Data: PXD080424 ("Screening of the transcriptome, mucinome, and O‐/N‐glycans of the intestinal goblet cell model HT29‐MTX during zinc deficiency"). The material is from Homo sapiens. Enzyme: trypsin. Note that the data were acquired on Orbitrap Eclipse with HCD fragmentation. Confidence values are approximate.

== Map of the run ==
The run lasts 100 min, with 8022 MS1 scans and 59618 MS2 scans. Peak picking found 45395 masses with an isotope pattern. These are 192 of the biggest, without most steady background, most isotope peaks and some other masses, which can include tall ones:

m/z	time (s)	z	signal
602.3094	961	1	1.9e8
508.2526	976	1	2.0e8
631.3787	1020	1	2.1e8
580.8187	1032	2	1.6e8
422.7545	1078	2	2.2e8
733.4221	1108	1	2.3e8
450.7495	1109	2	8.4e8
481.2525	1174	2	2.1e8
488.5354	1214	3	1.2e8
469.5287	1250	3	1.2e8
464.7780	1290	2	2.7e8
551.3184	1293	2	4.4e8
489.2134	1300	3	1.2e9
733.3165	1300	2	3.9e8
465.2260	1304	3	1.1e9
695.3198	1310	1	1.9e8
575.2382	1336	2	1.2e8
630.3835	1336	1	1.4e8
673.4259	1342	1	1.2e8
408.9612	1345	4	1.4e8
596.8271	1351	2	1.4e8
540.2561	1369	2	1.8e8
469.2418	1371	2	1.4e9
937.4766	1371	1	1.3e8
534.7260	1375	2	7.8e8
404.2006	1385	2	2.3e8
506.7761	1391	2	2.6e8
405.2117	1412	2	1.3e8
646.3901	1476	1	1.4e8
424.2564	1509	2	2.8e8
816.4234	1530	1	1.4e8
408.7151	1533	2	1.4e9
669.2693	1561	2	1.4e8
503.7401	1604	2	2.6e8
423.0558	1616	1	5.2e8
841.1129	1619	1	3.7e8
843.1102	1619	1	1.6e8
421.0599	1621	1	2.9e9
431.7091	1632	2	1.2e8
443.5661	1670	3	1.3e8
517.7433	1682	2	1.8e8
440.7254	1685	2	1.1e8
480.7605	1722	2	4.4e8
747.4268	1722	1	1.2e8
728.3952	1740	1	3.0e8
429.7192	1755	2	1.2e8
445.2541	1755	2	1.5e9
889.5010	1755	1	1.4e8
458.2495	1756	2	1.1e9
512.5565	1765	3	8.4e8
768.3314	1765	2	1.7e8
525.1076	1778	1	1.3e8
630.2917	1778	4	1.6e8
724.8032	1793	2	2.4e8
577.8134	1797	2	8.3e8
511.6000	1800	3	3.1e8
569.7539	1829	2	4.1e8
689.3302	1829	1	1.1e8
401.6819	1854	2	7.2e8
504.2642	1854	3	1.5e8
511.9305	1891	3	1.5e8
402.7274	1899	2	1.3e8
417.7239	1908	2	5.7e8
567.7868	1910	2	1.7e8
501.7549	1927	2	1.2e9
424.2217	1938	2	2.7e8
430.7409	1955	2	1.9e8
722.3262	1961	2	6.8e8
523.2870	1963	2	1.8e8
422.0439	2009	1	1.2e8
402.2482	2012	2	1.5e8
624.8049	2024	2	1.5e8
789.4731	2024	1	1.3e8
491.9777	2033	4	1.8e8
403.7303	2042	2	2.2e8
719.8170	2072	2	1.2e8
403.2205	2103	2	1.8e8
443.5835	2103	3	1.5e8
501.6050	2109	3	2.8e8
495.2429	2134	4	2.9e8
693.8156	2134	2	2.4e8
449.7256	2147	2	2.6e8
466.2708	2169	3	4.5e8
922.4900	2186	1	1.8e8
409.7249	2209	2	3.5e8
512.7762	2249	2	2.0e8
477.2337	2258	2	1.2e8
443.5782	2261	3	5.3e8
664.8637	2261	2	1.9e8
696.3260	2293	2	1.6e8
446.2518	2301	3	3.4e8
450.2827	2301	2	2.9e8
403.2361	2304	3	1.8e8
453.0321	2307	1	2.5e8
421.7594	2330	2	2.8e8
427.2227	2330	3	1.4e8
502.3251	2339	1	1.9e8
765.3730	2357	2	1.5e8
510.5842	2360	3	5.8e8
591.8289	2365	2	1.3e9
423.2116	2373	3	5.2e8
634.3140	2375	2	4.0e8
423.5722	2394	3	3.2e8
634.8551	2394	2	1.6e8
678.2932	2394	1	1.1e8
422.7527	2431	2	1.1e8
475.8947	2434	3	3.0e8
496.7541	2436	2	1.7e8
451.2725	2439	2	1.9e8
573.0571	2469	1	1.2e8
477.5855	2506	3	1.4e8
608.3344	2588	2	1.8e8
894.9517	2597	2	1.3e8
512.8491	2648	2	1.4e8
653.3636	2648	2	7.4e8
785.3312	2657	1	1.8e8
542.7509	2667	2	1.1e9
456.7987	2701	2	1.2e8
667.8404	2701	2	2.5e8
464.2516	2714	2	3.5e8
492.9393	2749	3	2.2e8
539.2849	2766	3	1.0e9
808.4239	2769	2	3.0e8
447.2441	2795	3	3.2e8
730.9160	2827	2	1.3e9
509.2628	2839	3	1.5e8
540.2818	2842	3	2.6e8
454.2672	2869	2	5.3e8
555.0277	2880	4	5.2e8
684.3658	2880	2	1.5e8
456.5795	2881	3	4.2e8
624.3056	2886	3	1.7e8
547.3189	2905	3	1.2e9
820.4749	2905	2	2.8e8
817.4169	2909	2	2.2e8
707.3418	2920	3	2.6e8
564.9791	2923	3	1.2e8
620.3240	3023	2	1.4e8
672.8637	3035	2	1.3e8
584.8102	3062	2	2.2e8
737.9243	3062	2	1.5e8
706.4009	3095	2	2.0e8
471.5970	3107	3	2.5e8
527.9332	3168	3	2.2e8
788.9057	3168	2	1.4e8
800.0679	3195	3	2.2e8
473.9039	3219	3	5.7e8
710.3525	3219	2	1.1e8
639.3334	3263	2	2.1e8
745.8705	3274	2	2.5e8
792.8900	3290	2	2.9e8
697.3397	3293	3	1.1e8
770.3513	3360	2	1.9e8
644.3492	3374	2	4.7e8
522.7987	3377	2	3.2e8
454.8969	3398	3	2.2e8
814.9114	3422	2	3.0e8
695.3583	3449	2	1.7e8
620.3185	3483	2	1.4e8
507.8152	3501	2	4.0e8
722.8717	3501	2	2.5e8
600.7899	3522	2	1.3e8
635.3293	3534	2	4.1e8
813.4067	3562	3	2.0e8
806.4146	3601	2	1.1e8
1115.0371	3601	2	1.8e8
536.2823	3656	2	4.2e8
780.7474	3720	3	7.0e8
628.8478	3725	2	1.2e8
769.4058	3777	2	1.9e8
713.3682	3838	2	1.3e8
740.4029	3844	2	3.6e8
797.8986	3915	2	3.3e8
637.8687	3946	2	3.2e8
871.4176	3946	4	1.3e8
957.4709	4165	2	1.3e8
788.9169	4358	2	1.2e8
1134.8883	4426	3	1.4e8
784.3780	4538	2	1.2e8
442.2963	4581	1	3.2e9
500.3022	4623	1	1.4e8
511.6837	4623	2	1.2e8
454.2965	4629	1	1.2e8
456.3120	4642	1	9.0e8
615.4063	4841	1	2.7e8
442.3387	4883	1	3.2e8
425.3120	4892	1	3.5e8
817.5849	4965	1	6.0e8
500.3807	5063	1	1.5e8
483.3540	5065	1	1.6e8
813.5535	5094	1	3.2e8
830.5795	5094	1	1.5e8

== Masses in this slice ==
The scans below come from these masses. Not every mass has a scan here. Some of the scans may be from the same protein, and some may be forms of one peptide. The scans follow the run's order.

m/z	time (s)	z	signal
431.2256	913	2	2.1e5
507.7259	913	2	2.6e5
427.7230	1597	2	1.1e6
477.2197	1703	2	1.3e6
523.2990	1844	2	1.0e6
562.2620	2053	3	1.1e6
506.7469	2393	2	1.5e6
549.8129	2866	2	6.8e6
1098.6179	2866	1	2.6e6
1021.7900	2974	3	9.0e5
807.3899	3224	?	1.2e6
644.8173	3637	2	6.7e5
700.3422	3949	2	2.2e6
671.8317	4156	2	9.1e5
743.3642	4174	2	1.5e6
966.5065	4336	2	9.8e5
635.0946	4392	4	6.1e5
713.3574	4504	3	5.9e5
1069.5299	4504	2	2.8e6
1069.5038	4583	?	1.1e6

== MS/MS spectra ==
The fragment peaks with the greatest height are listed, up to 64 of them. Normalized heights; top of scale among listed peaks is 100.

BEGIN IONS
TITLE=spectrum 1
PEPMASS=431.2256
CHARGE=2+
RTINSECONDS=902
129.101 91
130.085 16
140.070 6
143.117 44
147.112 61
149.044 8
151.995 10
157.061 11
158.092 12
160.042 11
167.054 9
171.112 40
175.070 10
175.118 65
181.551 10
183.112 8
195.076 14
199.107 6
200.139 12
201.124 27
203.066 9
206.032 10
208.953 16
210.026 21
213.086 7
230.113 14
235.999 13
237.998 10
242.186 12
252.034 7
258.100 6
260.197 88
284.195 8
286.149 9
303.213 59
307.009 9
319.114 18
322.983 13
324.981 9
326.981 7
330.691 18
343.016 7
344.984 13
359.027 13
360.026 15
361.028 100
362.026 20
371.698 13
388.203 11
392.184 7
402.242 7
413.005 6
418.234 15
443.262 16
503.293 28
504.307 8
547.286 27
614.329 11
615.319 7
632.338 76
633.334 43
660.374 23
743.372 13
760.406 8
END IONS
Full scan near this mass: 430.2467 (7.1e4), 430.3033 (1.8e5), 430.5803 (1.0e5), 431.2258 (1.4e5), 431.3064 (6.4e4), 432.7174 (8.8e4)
Assignment: TQETVQR, 98%
Source protein: Geranylgeranyl pyrophosphate synthase (GGPS1, O95749)
Peaks accounted for:
158.092,y1-NH3
175.118,y1
213.086,b2-NH3
230.113,b2
286.149,y2-NH3
371.698,y6-H2O^2+
402.242,y3
503.293,y4
614.329,y5-H2O
615.319,y5-NH3
632.338,y5
743.372,y6-NH3
760.406,y6

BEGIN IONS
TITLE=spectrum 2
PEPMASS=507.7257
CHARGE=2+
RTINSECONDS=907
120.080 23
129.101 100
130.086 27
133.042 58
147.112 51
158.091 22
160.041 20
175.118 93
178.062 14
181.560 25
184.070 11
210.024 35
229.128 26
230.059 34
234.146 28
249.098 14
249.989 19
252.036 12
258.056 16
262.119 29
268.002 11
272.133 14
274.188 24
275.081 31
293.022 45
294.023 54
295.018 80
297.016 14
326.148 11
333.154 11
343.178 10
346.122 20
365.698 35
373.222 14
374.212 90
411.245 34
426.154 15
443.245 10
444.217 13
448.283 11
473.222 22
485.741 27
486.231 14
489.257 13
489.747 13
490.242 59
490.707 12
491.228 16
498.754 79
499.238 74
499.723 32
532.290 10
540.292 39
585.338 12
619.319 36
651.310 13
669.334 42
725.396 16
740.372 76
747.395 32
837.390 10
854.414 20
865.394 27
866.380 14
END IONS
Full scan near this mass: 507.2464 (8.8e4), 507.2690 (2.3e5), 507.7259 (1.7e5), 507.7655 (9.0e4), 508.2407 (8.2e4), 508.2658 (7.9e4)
Assignment: C(cam)NAEEHVR, 99%
Source protein: Lysosome-associated membrane glycoprotein 1 (LAMP1, P11279)
Peaks accounted for:
133.042,a1
158.091,y1-NH3
175.118,y1
258.056,b2-NH3
274.188,y2
275.081,b2
346.122,b3
411.245,y3
540.292,y4
669.334,y5
740.372,y6
837.390,y7-NH3
854.414,y7

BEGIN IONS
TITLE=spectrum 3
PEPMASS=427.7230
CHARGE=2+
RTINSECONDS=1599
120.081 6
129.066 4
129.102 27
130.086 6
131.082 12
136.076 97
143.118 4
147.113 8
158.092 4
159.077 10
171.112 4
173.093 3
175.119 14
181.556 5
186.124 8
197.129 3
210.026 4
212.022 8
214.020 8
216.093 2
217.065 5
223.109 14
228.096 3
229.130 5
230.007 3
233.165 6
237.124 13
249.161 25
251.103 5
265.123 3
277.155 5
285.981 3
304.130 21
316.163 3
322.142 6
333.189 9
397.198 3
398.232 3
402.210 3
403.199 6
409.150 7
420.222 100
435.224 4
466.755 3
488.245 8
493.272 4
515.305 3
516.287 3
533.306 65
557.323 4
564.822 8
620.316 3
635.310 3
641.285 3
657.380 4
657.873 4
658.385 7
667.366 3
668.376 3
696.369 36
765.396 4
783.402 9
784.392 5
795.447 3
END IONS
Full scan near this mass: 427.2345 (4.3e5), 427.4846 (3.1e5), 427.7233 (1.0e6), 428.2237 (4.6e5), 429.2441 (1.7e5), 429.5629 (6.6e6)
Assignment: ASYISSAR, 99%
Source protein: Triokinase/FMN cyclase (TKFC, Q3LXA3)
Peaks accounted for:
131.082,a2
136.076,Imm-Y
158.092,y1-NH3
159.077,b2
175.119,y1
223.109,SY-CO internal
229.130,y2-NH3
249.161,YI-CO internal
251.103,SY internal
277.155,YI internal
304.130,b3-H2O
316.163,y3-NH3
322.142,b3
333.189,y3
402.210,y4-H2O
403.199,y4-NH3
420.222,y4
435.224,b4
533.306,y5
696.369,y6
765.396,y7-H2O
783.402,y7

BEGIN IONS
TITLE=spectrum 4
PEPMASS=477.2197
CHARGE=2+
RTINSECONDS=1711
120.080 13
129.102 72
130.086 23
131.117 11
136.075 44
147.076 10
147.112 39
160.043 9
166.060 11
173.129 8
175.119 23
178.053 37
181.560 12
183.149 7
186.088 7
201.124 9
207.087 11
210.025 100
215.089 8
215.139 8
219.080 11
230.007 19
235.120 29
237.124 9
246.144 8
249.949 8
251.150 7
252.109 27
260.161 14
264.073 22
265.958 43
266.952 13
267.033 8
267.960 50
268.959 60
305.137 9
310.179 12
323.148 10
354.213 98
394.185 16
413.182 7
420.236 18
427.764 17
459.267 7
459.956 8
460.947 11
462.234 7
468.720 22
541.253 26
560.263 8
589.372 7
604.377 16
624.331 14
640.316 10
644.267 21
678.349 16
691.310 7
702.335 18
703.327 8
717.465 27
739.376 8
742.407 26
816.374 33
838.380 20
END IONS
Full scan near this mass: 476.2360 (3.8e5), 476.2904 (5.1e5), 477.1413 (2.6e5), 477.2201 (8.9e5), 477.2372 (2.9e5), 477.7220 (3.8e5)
Assignment: HNAAFCYK, 99%
Source protein: Sorbitol dehydrogenase (SORD, Q00796)
Peaks accounted for:
120.080,Imm-F
129.102,y1-H2O
130.086,y1-NH3
136.075,Imm-Y
147.112,y1
252.109,b2
305.137,b3-H2O
310.179,y2
323.148,b3
394.185,b4
413.182,y3
541.253,b5
560.263,y4
644.267,b6
702.335,y6
816.374,y7

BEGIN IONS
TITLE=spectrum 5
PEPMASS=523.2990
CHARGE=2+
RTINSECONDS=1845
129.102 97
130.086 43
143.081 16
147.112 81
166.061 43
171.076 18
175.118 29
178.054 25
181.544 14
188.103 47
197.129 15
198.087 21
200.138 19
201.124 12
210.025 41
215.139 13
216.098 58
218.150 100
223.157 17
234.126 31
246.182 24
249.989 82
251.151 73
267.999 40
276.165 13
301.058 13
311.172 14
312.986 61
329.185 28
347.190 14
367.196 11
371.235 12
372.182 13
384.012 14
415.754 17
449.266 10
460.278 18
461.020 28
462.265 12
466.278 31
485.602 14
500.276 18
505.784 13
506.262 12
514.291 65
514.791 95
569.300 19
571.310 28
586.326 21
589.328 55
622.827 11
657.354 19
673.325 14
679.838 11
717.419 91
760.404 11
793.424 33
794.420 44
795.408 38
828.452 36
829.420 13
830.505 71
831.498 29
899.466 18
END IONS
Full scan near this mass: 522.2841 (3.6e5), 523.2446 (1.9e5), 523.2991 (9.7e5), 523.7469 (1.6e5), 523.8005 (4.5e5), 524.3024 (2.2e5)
Assignment: NTLKELEAK, 99%
Source protein: Geranylgeranyl pyrophosphate synthase (GGPS1, O95749)
Peaks accounted for:
129.102,y1-H2O
130.086,y1-NH3
147.112,y1
188.103,a2
197.129,TL-H2O internal
198.087,b2-H2O
201.124,y2-NH3
215.139,TL internal
216.098,b2
218.150,y2
311.172,b3-H2O
329.185,b3
347.190,y3
415.754,y7^2+
460.278,y4
466.278,y8^2+
500.276,KELE internal
514.291,prec-H2O^2+
514.791,prec-NH3^2+
569.300,b5-NH3
571.310,y5-H2O
586.326,b5
589.328,y5
717.419,y6
828.452,b7
830.505,y7
899.466,b8

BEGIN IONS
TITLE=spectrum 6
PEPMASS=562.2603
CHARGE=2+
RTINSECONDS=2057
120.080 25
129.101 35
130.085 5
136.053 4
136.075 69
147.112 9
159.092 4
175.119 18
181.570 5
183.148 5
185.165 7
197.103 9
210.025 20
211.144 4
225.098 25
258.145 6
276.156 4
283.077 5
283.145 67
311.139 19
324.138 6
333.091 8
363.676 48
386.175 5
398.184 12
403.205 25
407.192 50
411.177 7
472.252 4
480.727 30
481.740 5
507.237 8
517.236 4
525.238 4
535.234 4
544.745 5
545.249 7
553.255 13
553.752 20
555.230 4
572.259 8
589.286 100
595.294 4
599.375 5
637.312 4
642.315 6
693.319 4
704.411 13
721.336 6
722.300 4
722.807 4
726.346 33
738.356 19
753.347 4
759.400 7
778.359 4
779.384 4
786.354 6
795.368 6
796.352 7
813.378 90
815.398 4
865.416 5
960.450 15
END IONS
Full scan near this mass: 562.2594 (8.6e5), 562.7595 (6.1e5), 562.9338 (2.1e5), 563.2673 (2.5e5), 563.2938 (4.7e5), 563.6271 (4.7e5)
Assignment: YFSHWNNR, 99%
Source protein: Glutaminyl-peptide cyclotransferase (QPCT, Q16769)
Peaks accounted for:
120.080,Imm-F
136.075,Imm-Y
159.092,Imm-W
175.119,y1
197.103,SH-CO internal
225.098,SH internal
283.145,a2
311.139,b2
363.676,y5^2+
398.184,y6-H2O^2+
403.205,y3
407.192,y6^2+
411.177,SHW internal
480.727,y7^2+
507.237,a4
535.234,b4
553.255,prec-H2O^2+
572.259,y4-NH3
589.286,y4
726.346,y5
795.368,y6-H2O
796.352,y6-NH3
813.378,y6
960.450,y7

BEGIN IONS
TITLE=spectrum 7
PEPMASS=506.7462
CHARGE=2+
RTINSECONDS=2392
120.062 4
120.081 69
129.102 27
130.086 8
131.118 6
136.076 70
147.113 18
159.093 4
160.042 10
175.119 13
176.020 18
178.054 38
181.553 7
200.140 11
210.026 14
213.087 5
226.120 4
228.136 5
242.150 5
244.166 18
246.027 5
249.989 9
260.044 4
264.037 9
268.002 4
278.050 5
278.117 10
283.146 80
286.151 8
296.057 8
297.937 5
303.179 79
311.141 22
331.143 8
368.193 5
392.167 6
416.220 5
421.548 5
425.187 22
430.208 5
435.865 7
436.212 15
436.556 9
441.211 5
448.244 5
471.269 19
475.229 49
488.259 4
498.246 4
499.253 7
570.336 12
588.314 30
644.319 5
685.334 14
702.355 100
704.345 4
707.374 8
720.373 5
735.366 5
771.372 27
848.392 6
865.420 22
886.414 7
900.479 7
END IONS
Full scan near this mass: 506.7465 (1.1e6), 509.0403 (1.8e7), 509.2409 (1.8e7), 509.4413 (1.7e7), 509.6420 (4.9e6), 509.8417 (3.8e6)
Assignment: FYNIGDQR, 99%
Source protein: Target of Nesh-SH3 (ABI3BP, Q7Z7G0)
Peaks accounted for:
120.081,Imm-F
136.076,Imm-Y
175.119,y1
200.140,NI-CO internal
228.136,NI internal
278.117,YN internal
283.146,a2
286.151,y2-NH3
303.179,y2
311.141,b2
425.187,b3
475.229,y4
588.314,y5
685.334,y6-NH3
702.355,y6
848.392,y7-NH3
865.420,y7

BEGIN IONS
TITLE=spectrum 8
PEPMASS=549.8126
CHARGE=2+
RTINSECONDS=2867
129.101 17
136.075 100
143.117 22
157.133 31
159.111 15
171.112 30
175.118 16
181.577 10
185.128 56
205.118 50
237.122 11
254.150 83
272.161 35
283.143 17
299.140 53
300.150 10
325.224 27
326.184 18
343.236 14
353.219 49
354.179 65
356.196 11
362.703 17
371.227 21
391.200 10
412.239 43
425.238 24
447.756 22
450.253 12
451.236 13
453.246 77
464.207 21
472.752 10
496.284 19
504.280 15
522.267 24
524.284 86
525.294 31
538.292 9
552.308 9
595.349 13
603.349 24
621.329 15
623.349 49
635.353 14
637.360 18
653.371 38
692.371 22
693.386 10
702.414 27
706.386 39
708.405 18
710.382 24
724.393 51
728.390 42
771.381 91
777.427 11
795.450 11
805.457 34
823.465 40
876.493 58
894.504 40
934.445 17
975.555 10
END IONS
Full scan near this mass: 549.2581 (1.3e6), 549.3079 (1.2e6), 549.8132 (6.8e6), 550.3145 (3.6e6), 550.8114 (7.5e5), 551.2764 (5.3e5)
Assignment: LASVPAGGAVAVS, 99%
Source protein: Large ribosomal subunit protein P2 (RPLP2, P05387)
Peaks accounted for:
157.133,a2
185.128,b2
205.118,y2
254.150,b3-H2O
272.161,b3
343.236,a4
353.219,b4-H2O
354.179,PAGGA internal
371.227,b4
453.246,PAGGAV internal
635.353,b8-H2O
706.386,b9-H2O
710.382,y9-H2O
724.393,b9
728.390,y9
805.457,b10-H2O
823.465,b10
876.493,b11-H2O
894.504,b11
975.555,b12-H2O

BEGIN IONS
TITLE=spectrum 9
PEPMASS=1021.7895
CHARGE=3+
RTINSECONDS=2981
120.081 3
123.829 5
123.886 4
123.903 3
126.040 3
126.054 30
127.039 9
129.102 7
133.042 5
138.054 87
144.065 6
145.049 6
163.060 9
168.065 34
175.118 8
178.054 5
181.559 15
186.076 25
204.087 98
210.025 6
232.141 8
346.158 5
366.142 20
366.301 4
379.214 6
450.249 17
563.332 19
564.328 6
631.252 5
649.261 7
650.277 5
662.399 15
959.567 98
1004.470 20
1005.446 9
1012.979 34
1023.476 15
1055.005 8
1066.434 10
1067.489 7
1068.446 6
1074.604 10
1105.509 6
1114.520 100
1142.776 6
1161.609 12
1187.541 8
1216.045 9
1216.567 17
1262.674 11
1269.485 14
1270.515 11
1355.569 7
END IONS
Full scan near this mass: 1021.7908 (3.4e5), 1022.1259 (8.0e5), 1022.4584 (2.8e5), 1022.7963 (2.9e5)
Assignment: SSC(cam)GKEN(HexNAc2Hex3Fuc1)TSDPSLVIAFGR, 90%
Source protein: Lysosome-associated membrane glycoprotein 1 (LAMP1, P11279)
Peaks accounted for:
120.081,Imm-F
133.042,Imm-C(cam)
138.054,oxonium HexNAc fragment
144.065,oxonium HexNAc fragment
168.065,oxonium HexNAc-2H2O
175.118,y1
186.076,oxonium HexNAc-H2O
204.087,oxonium HexNAc
232.141,y2
366.142,oxonium HexHexNAc
379.214,y3
450.249,y4
563.332,y5
631.252,b6-H2O
649.261,b6
662.399,y6
959.567,y9
1012.979,Y0^2+
1074.604,y10
1114.520,Y1^2+
1161.609,y11
1187.541,Y1+Fuc^2+
1216.045,Y2^2+
1262.674,y12

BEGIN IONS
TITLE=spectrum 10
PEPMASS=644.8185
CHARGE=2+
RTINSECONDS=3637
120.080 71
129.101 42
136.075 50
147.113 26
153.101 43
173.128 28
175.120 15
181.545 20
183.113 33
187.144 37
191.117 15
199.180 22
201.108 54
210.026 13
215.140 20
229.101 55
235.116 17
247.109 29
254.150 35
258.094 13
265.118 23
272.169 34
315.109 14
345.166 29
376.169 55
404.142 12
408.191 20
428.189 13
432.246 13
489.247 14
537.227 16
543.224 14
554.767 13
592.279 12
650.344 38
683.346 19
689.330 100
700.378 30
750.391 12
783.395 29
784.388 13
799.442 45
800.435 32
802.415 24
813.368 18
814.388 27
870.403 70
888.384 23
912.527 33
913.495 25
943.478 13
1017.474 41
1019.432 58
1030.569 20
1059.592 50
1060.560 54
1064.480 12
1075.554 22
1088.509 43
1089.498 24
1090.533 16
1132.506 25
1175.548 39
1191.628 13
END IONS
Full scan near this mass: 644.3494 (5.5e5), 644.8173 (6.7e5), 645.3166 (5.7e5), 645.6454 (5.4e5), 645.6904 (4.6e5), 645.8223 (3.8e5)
Assignment: ISAFGYLECSAK, 99%
Source protein: Rho-related GTP-binding protein RhoC (RHOC, P08134)
Peaks accounted for:
120.080,Imm-F
129.101,y1-H2O
136.075,Imm-Y
147.113,y1
173.128,a2
183.113,b2-H2O
254.150,b3-H2O
408.191,y4
537.227,y5
870.403,y8
1017.474,y9
1088.509,y10
1175.548,y11

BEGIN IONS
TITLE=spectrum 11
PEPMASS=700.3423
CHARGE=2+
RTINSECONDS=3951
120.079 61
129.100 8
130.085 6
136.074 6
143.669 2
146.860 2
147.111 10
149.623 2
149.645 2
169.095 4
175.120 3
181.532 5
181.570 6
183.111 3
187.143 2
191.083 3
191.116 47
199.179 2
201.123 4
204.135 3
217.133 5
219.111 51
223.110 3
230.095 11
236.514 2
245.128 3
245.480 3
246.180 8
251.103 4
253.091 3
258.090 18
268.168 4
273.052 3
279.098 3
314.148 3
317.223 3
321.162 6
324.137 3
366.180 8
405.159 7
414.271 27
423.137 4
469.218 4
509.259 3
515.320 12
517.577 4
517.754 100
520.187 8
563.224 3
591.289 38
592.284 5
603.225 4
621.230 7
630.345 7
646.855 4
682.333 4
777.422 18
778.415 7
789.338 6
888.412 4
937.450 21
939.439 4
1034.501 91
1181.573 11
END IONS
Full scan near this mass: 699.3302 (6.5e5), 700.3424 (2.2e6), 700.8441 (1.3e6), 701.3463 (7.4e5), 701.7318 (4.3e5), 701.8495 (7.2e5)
Assignment: AFFPC(cam)FDTPAVK, 99%
Source protein: Aminopeptidase B (RNPEP, Q9H4A4)
Peaks accounted for:
120.079,Imm-F
130.085,y1-NH3
147.111,y1
191.116,a2
217.133,FP-CO internal
219.111,b2
230.095,PC(cam)-CO internal
245.128,FP internal
246.180,y2
258.090,PC(cam) internal
268.168,PAV internal
317.223,y3
366.180,b3
405.159,FPC(cam) internal
414.271,y4
423.137,C(cam)FD internal
469.218,y8^2+
515.320,y5
517.754,y9^2+
520.187,PC(cam)FD internal
591.289,y10^2+
630.345,y6
777.422,y7
937.450,y8
1034.501,y9
1181.573,y10

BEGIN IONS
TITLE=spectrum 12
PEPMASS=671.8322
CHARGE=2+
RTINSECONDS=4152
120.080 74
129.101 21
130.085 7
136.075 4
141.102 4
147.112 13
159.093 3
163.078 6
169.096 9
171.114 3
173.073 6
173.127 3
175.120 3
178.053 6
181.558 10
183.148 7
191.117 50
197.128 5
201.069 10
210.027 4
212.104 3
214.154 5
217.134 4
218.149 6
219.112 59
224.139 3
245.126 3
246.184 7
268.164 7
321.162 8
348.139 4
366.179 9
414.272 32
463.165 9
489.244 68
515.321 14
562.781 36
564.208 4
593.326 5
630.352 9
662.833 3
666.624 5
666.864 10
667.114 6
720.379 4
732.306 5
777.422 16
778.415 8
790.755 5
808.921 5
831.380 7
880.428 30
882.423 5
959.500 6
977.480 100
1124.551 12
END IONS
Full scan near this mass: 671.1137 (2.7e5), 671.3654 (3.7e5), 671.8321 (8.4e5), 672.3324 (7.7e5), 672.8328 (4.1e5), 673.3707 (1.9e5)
Compared with scan 11, the neutral mass is about 57.02 Da lighter. Shared peaks include scan 11's b2, b3, y1, y2, y4, y5, y6 and y7. Moved by the same mass, divided by the ion's charge: that scan's y8 to 880.428, y9 to 977.480, y9^2+ to 489.244, y10 to 1124.551, y10^2+ to 562.781.
Assignment: AFFPCFDTPAVK, 99%
Source protein: Aminopeptidase B (RNPEP, Q9H4A4)
Peaks accounted for:
120.080,Imm-F
129.101,y1-H2O
130.085,y1-NH3
141.102,PA-CO internal
147.112,y1
169.096,PA internal
171.114,AV internal
191.117,a2
201.069,PC internal
219.112,b2
246.184,y2
348.139,FPC internal
366.179,b3
414.272,y4
463.165,PCFD internal
489.244,y9^2+
515.321,y5
562.781,y10^2+
630.352,y6
662.833,prec-H2O^2+
777.422,y7
880.428,y8
977.480,y9
1124.551,y10

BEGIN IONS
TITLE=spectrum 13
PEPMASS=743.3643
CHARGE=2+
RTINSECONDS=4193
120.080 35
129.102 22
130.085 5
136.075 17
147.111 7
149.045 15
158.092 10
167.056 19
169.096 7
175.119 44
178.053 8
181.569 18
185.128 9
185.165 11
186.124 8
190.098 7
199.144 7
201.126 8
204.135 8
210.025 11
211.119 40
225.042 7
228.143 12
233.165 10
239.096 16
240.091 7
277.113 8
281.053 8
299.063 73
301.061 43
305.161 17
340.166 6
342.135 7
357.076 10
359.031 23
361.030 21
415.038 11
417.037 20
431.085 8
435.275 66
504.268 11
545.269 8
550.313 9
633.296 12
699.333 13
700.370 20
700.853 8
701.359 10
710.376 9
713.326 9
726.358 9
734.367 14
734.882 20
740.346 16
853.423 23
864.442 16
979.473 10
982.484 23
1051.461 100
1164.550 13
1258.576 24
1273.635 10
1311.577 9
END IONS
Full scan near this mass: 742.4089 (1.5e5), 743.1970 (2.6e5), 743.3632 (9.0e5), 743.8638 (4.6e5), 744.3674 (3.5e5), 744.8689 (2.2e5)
Assignment: ARFEELCSDLFR, 99%
Source protein: Heat shock 70 kDa protein 1A (HSPA1A, P0DMV8) (or a close relative)
Peaks accounted for:
120.080,Imm-F
158.092,y1-NH3
175.119,y1
211.119,b2-NH3
228.143,b2
305.161,y2-NH3
435.275,y3
633.296,b5
699.333,y11-NH3^2+
734.367,prec-H2O^2+
740.346,y6
853.423,y7
982.484,y8
1051.461,b9
1164.550,b10
1258.576,y10

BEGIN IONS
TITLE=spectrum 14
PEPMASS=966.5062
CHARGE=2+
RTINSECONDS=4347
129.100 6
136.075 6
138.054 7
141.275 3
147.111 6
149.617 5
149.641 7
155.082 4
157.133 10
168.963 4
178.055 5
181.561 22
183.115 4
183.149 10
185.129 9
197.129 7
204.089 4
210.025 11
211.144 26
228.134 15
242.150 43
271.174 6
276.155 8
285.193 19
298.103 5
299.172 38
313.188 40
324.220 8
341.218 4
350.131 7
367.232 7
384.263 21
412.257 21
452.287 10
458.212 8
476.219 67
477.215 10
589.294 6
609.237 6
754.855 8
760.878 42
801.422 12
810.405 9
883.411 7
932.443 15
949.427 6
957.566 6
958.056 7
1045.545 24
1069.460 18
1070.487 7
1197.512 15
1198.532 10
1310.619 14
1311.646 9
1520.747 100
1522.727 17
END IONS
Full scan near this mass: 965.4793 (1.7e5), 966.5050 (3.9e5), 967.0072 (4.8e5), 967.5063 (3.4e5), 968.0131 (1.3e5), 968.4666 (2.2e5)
Assignment: AIGAVPLIQGEYMIPCEK, 99%
Source protein: Cathepsin D (CTSD, P07339)
Peaks accounted for:
129.100,y1-H2O
136.075,Imm-Y
147.111,y1
157.133,a2
183.149,PL-CO internal
185.129,b2
197.129,VP internal
211.144,PL internal
228.134,GAV internal
242.150,b3
276.155,y2
285.193,a4
299.172,IQG internal
313.188,b4
341.218,IGAV internal
384.263,a5
412.257,b5
452.287,PLIQ internal
458.212,y4-H2O
476.219,y4
589.294,y5
760.878,y13^2+
801.422,y14-H2O^2+
810.405,y14^2+
883.411,y7
1069.460,y9
1197.512,y10
1310.619,y11
1520.747,y13

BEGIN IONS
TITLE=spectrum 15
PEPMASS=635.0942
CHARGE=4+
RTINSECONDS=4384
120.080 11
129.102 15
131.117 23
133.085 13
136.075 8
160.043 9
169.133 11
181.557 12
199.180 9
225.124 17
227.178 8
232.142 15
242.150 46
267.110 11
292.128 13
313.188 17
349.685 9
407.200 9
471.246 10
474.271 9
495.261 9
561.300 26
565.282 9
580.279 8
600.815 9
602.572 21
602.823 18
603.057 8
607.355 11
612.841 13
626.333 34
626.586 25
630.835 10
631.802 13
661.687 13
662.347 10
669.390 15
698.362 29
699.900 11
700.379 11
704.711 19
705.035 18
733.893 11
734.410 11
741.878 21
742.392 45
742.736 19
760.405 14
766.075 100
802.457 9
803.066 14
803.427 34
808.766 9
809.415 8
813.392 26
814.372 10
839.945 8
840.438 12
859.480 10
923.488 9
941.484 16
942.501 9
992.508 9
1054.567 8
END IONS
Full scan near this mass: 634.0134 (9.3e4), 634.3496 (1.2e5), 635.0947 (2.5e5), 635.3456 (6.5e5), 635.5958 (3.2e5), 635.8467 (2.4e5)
Assignment: LQAIEHELHELGLLKDHSLEGR, 99%
Source protein: Glutaminyl-peptide cyclotransferase (QPCT, Q16769)
Peaks accounted for:
199.180,LL-CO internal
225.124,b2-NH3
227.178,LL internal
232.142,y2
242.150,b2
267.110,EH internal
313.188,b3
349.685,y6^2+
407.200,y7^2+
471.246,y8^2+
474.271,y4
495.261,b13^3+
561.300,y5
600.815,b10^2+
612.841,y11^2+
630.835,prec-NH3^4+
661.687,y17^3+
669.390,y12^2+
698.362,y6
704.711,y18^3+
733.893,y13^2+
742.392,b13^2+
766.075,y20^3+
808.766,y21^3+
813.392,y7
923.488,y16^2+
941.484,y8
1054.567,y9

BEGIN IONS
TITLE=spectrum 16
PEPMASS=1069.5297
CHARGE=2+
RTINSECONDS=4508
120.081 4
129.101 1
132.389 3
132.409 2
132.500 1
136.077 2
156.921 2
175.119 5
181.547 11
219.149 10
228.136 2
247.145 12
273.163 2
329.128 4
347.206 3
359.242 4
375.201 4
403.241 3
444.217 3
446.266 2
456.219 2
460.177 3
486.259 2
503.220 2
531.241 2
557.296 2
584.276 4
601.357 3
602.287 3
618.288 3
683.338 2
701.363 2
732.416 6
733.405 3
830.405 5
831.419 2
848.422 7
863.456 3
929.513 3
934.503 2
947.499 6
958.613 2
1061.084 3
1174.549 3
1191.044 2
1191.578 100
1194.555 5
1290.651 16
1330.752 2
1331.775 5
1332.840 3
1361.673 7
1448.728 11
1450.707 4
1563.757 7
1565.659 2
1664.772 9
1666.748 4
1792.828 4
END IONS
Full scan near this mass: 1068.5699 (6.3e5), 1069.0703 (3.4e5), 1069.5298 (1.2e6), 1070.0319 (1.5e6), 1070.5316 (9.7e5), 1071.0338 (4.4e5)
Assignment: VFVGATDSAVPC(cam)AMMLELAR, 99%
Source protein: Glutaminyl-peptide cyclotransferase (QPCT, Q16769)
Peaks accounted for:
120.081,Imm-F
175.119,y1
219.149,a2
228.136,VGA internal
247.145,b2
329.128,PC(cam)A internal
359.242,y3
403.241,b4
601.357,y5
732.416,y6
830.405,b9-H2O
848.422,b9
863.456,y7
934.503,y8
947.499,b10
1174.549,y10-NH3
1191.578,y10
1290.651,y11
1361.673,y12
1448.728,y13
1563.757,y14
1664.772,y15
1792.828,y17

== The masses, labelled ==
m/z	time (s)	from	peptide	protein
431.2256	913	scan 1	TQETVQR	GGPS1
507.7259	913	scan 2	C(cam)NAEEHVR	LAMP1
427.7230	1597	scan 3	ASYISSAR	TKFC
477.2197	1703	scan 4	HNAAFCYK	SORD
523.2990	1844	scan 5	NTLKELEAK	GGPS1
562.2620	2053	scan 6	YFSHWNNR	QPCT
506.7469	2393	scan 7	FYNIGDQR	ABI3BP
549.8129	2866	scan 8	LASVPAGGAVAVS	RPLP2
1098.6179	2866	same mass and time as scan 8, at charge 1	LASVPAGGAVAVS	RPLP2
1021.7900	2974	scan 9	SSC(cam)GKEN(HexNAc2Hex3Fuc1)TSDPSLVIAFGR	LAMP1
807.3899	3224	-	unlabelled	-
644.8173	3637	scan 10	ISAFGYLECSAK	RHOC
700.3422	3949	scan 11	AFFPC(cam)FDTPAVK	RNPEP
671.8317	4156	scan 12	AFFPCFDTPAVK	RNPEP
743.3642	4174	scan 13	ARFEELCSDLFR	HSPA1A (or a close relative)
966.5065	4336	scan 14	AIGAVPLIQGEYMIPCEK	CTSD
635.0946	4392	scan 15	LQAIEHELHELGLLKDHSLEGR	QPCT
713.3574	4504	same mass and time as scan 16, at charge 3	VFVGATDSAVPC(cam)AMMLELAR	QPCT
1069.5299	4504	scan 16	VFVGATDSAVPC(cam)AMMLELAR	QPCT
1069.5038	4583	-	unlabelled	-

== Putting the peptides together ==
- Scans 1 and 5: 2 peptides of Geranylgeranyl pyrophosphate synthase (GGPS1, O95749). These scans cover residues 4-10 and 262-270 of its 300 residues.
- Scans 2 and 9: 2 peptides of Lysosome-associated membrane glycoprotein 1 (LAMP1, P11279). These scans cover residues 78-96 and 338-345 of its 417 residues.
- Scans 6, 15 and 16: 3 peptides of Glutaminyl-peptide cyclotransferase (QPCT, Q16769). These scans cover residues 145-172 and 271-292 of its 361 residues.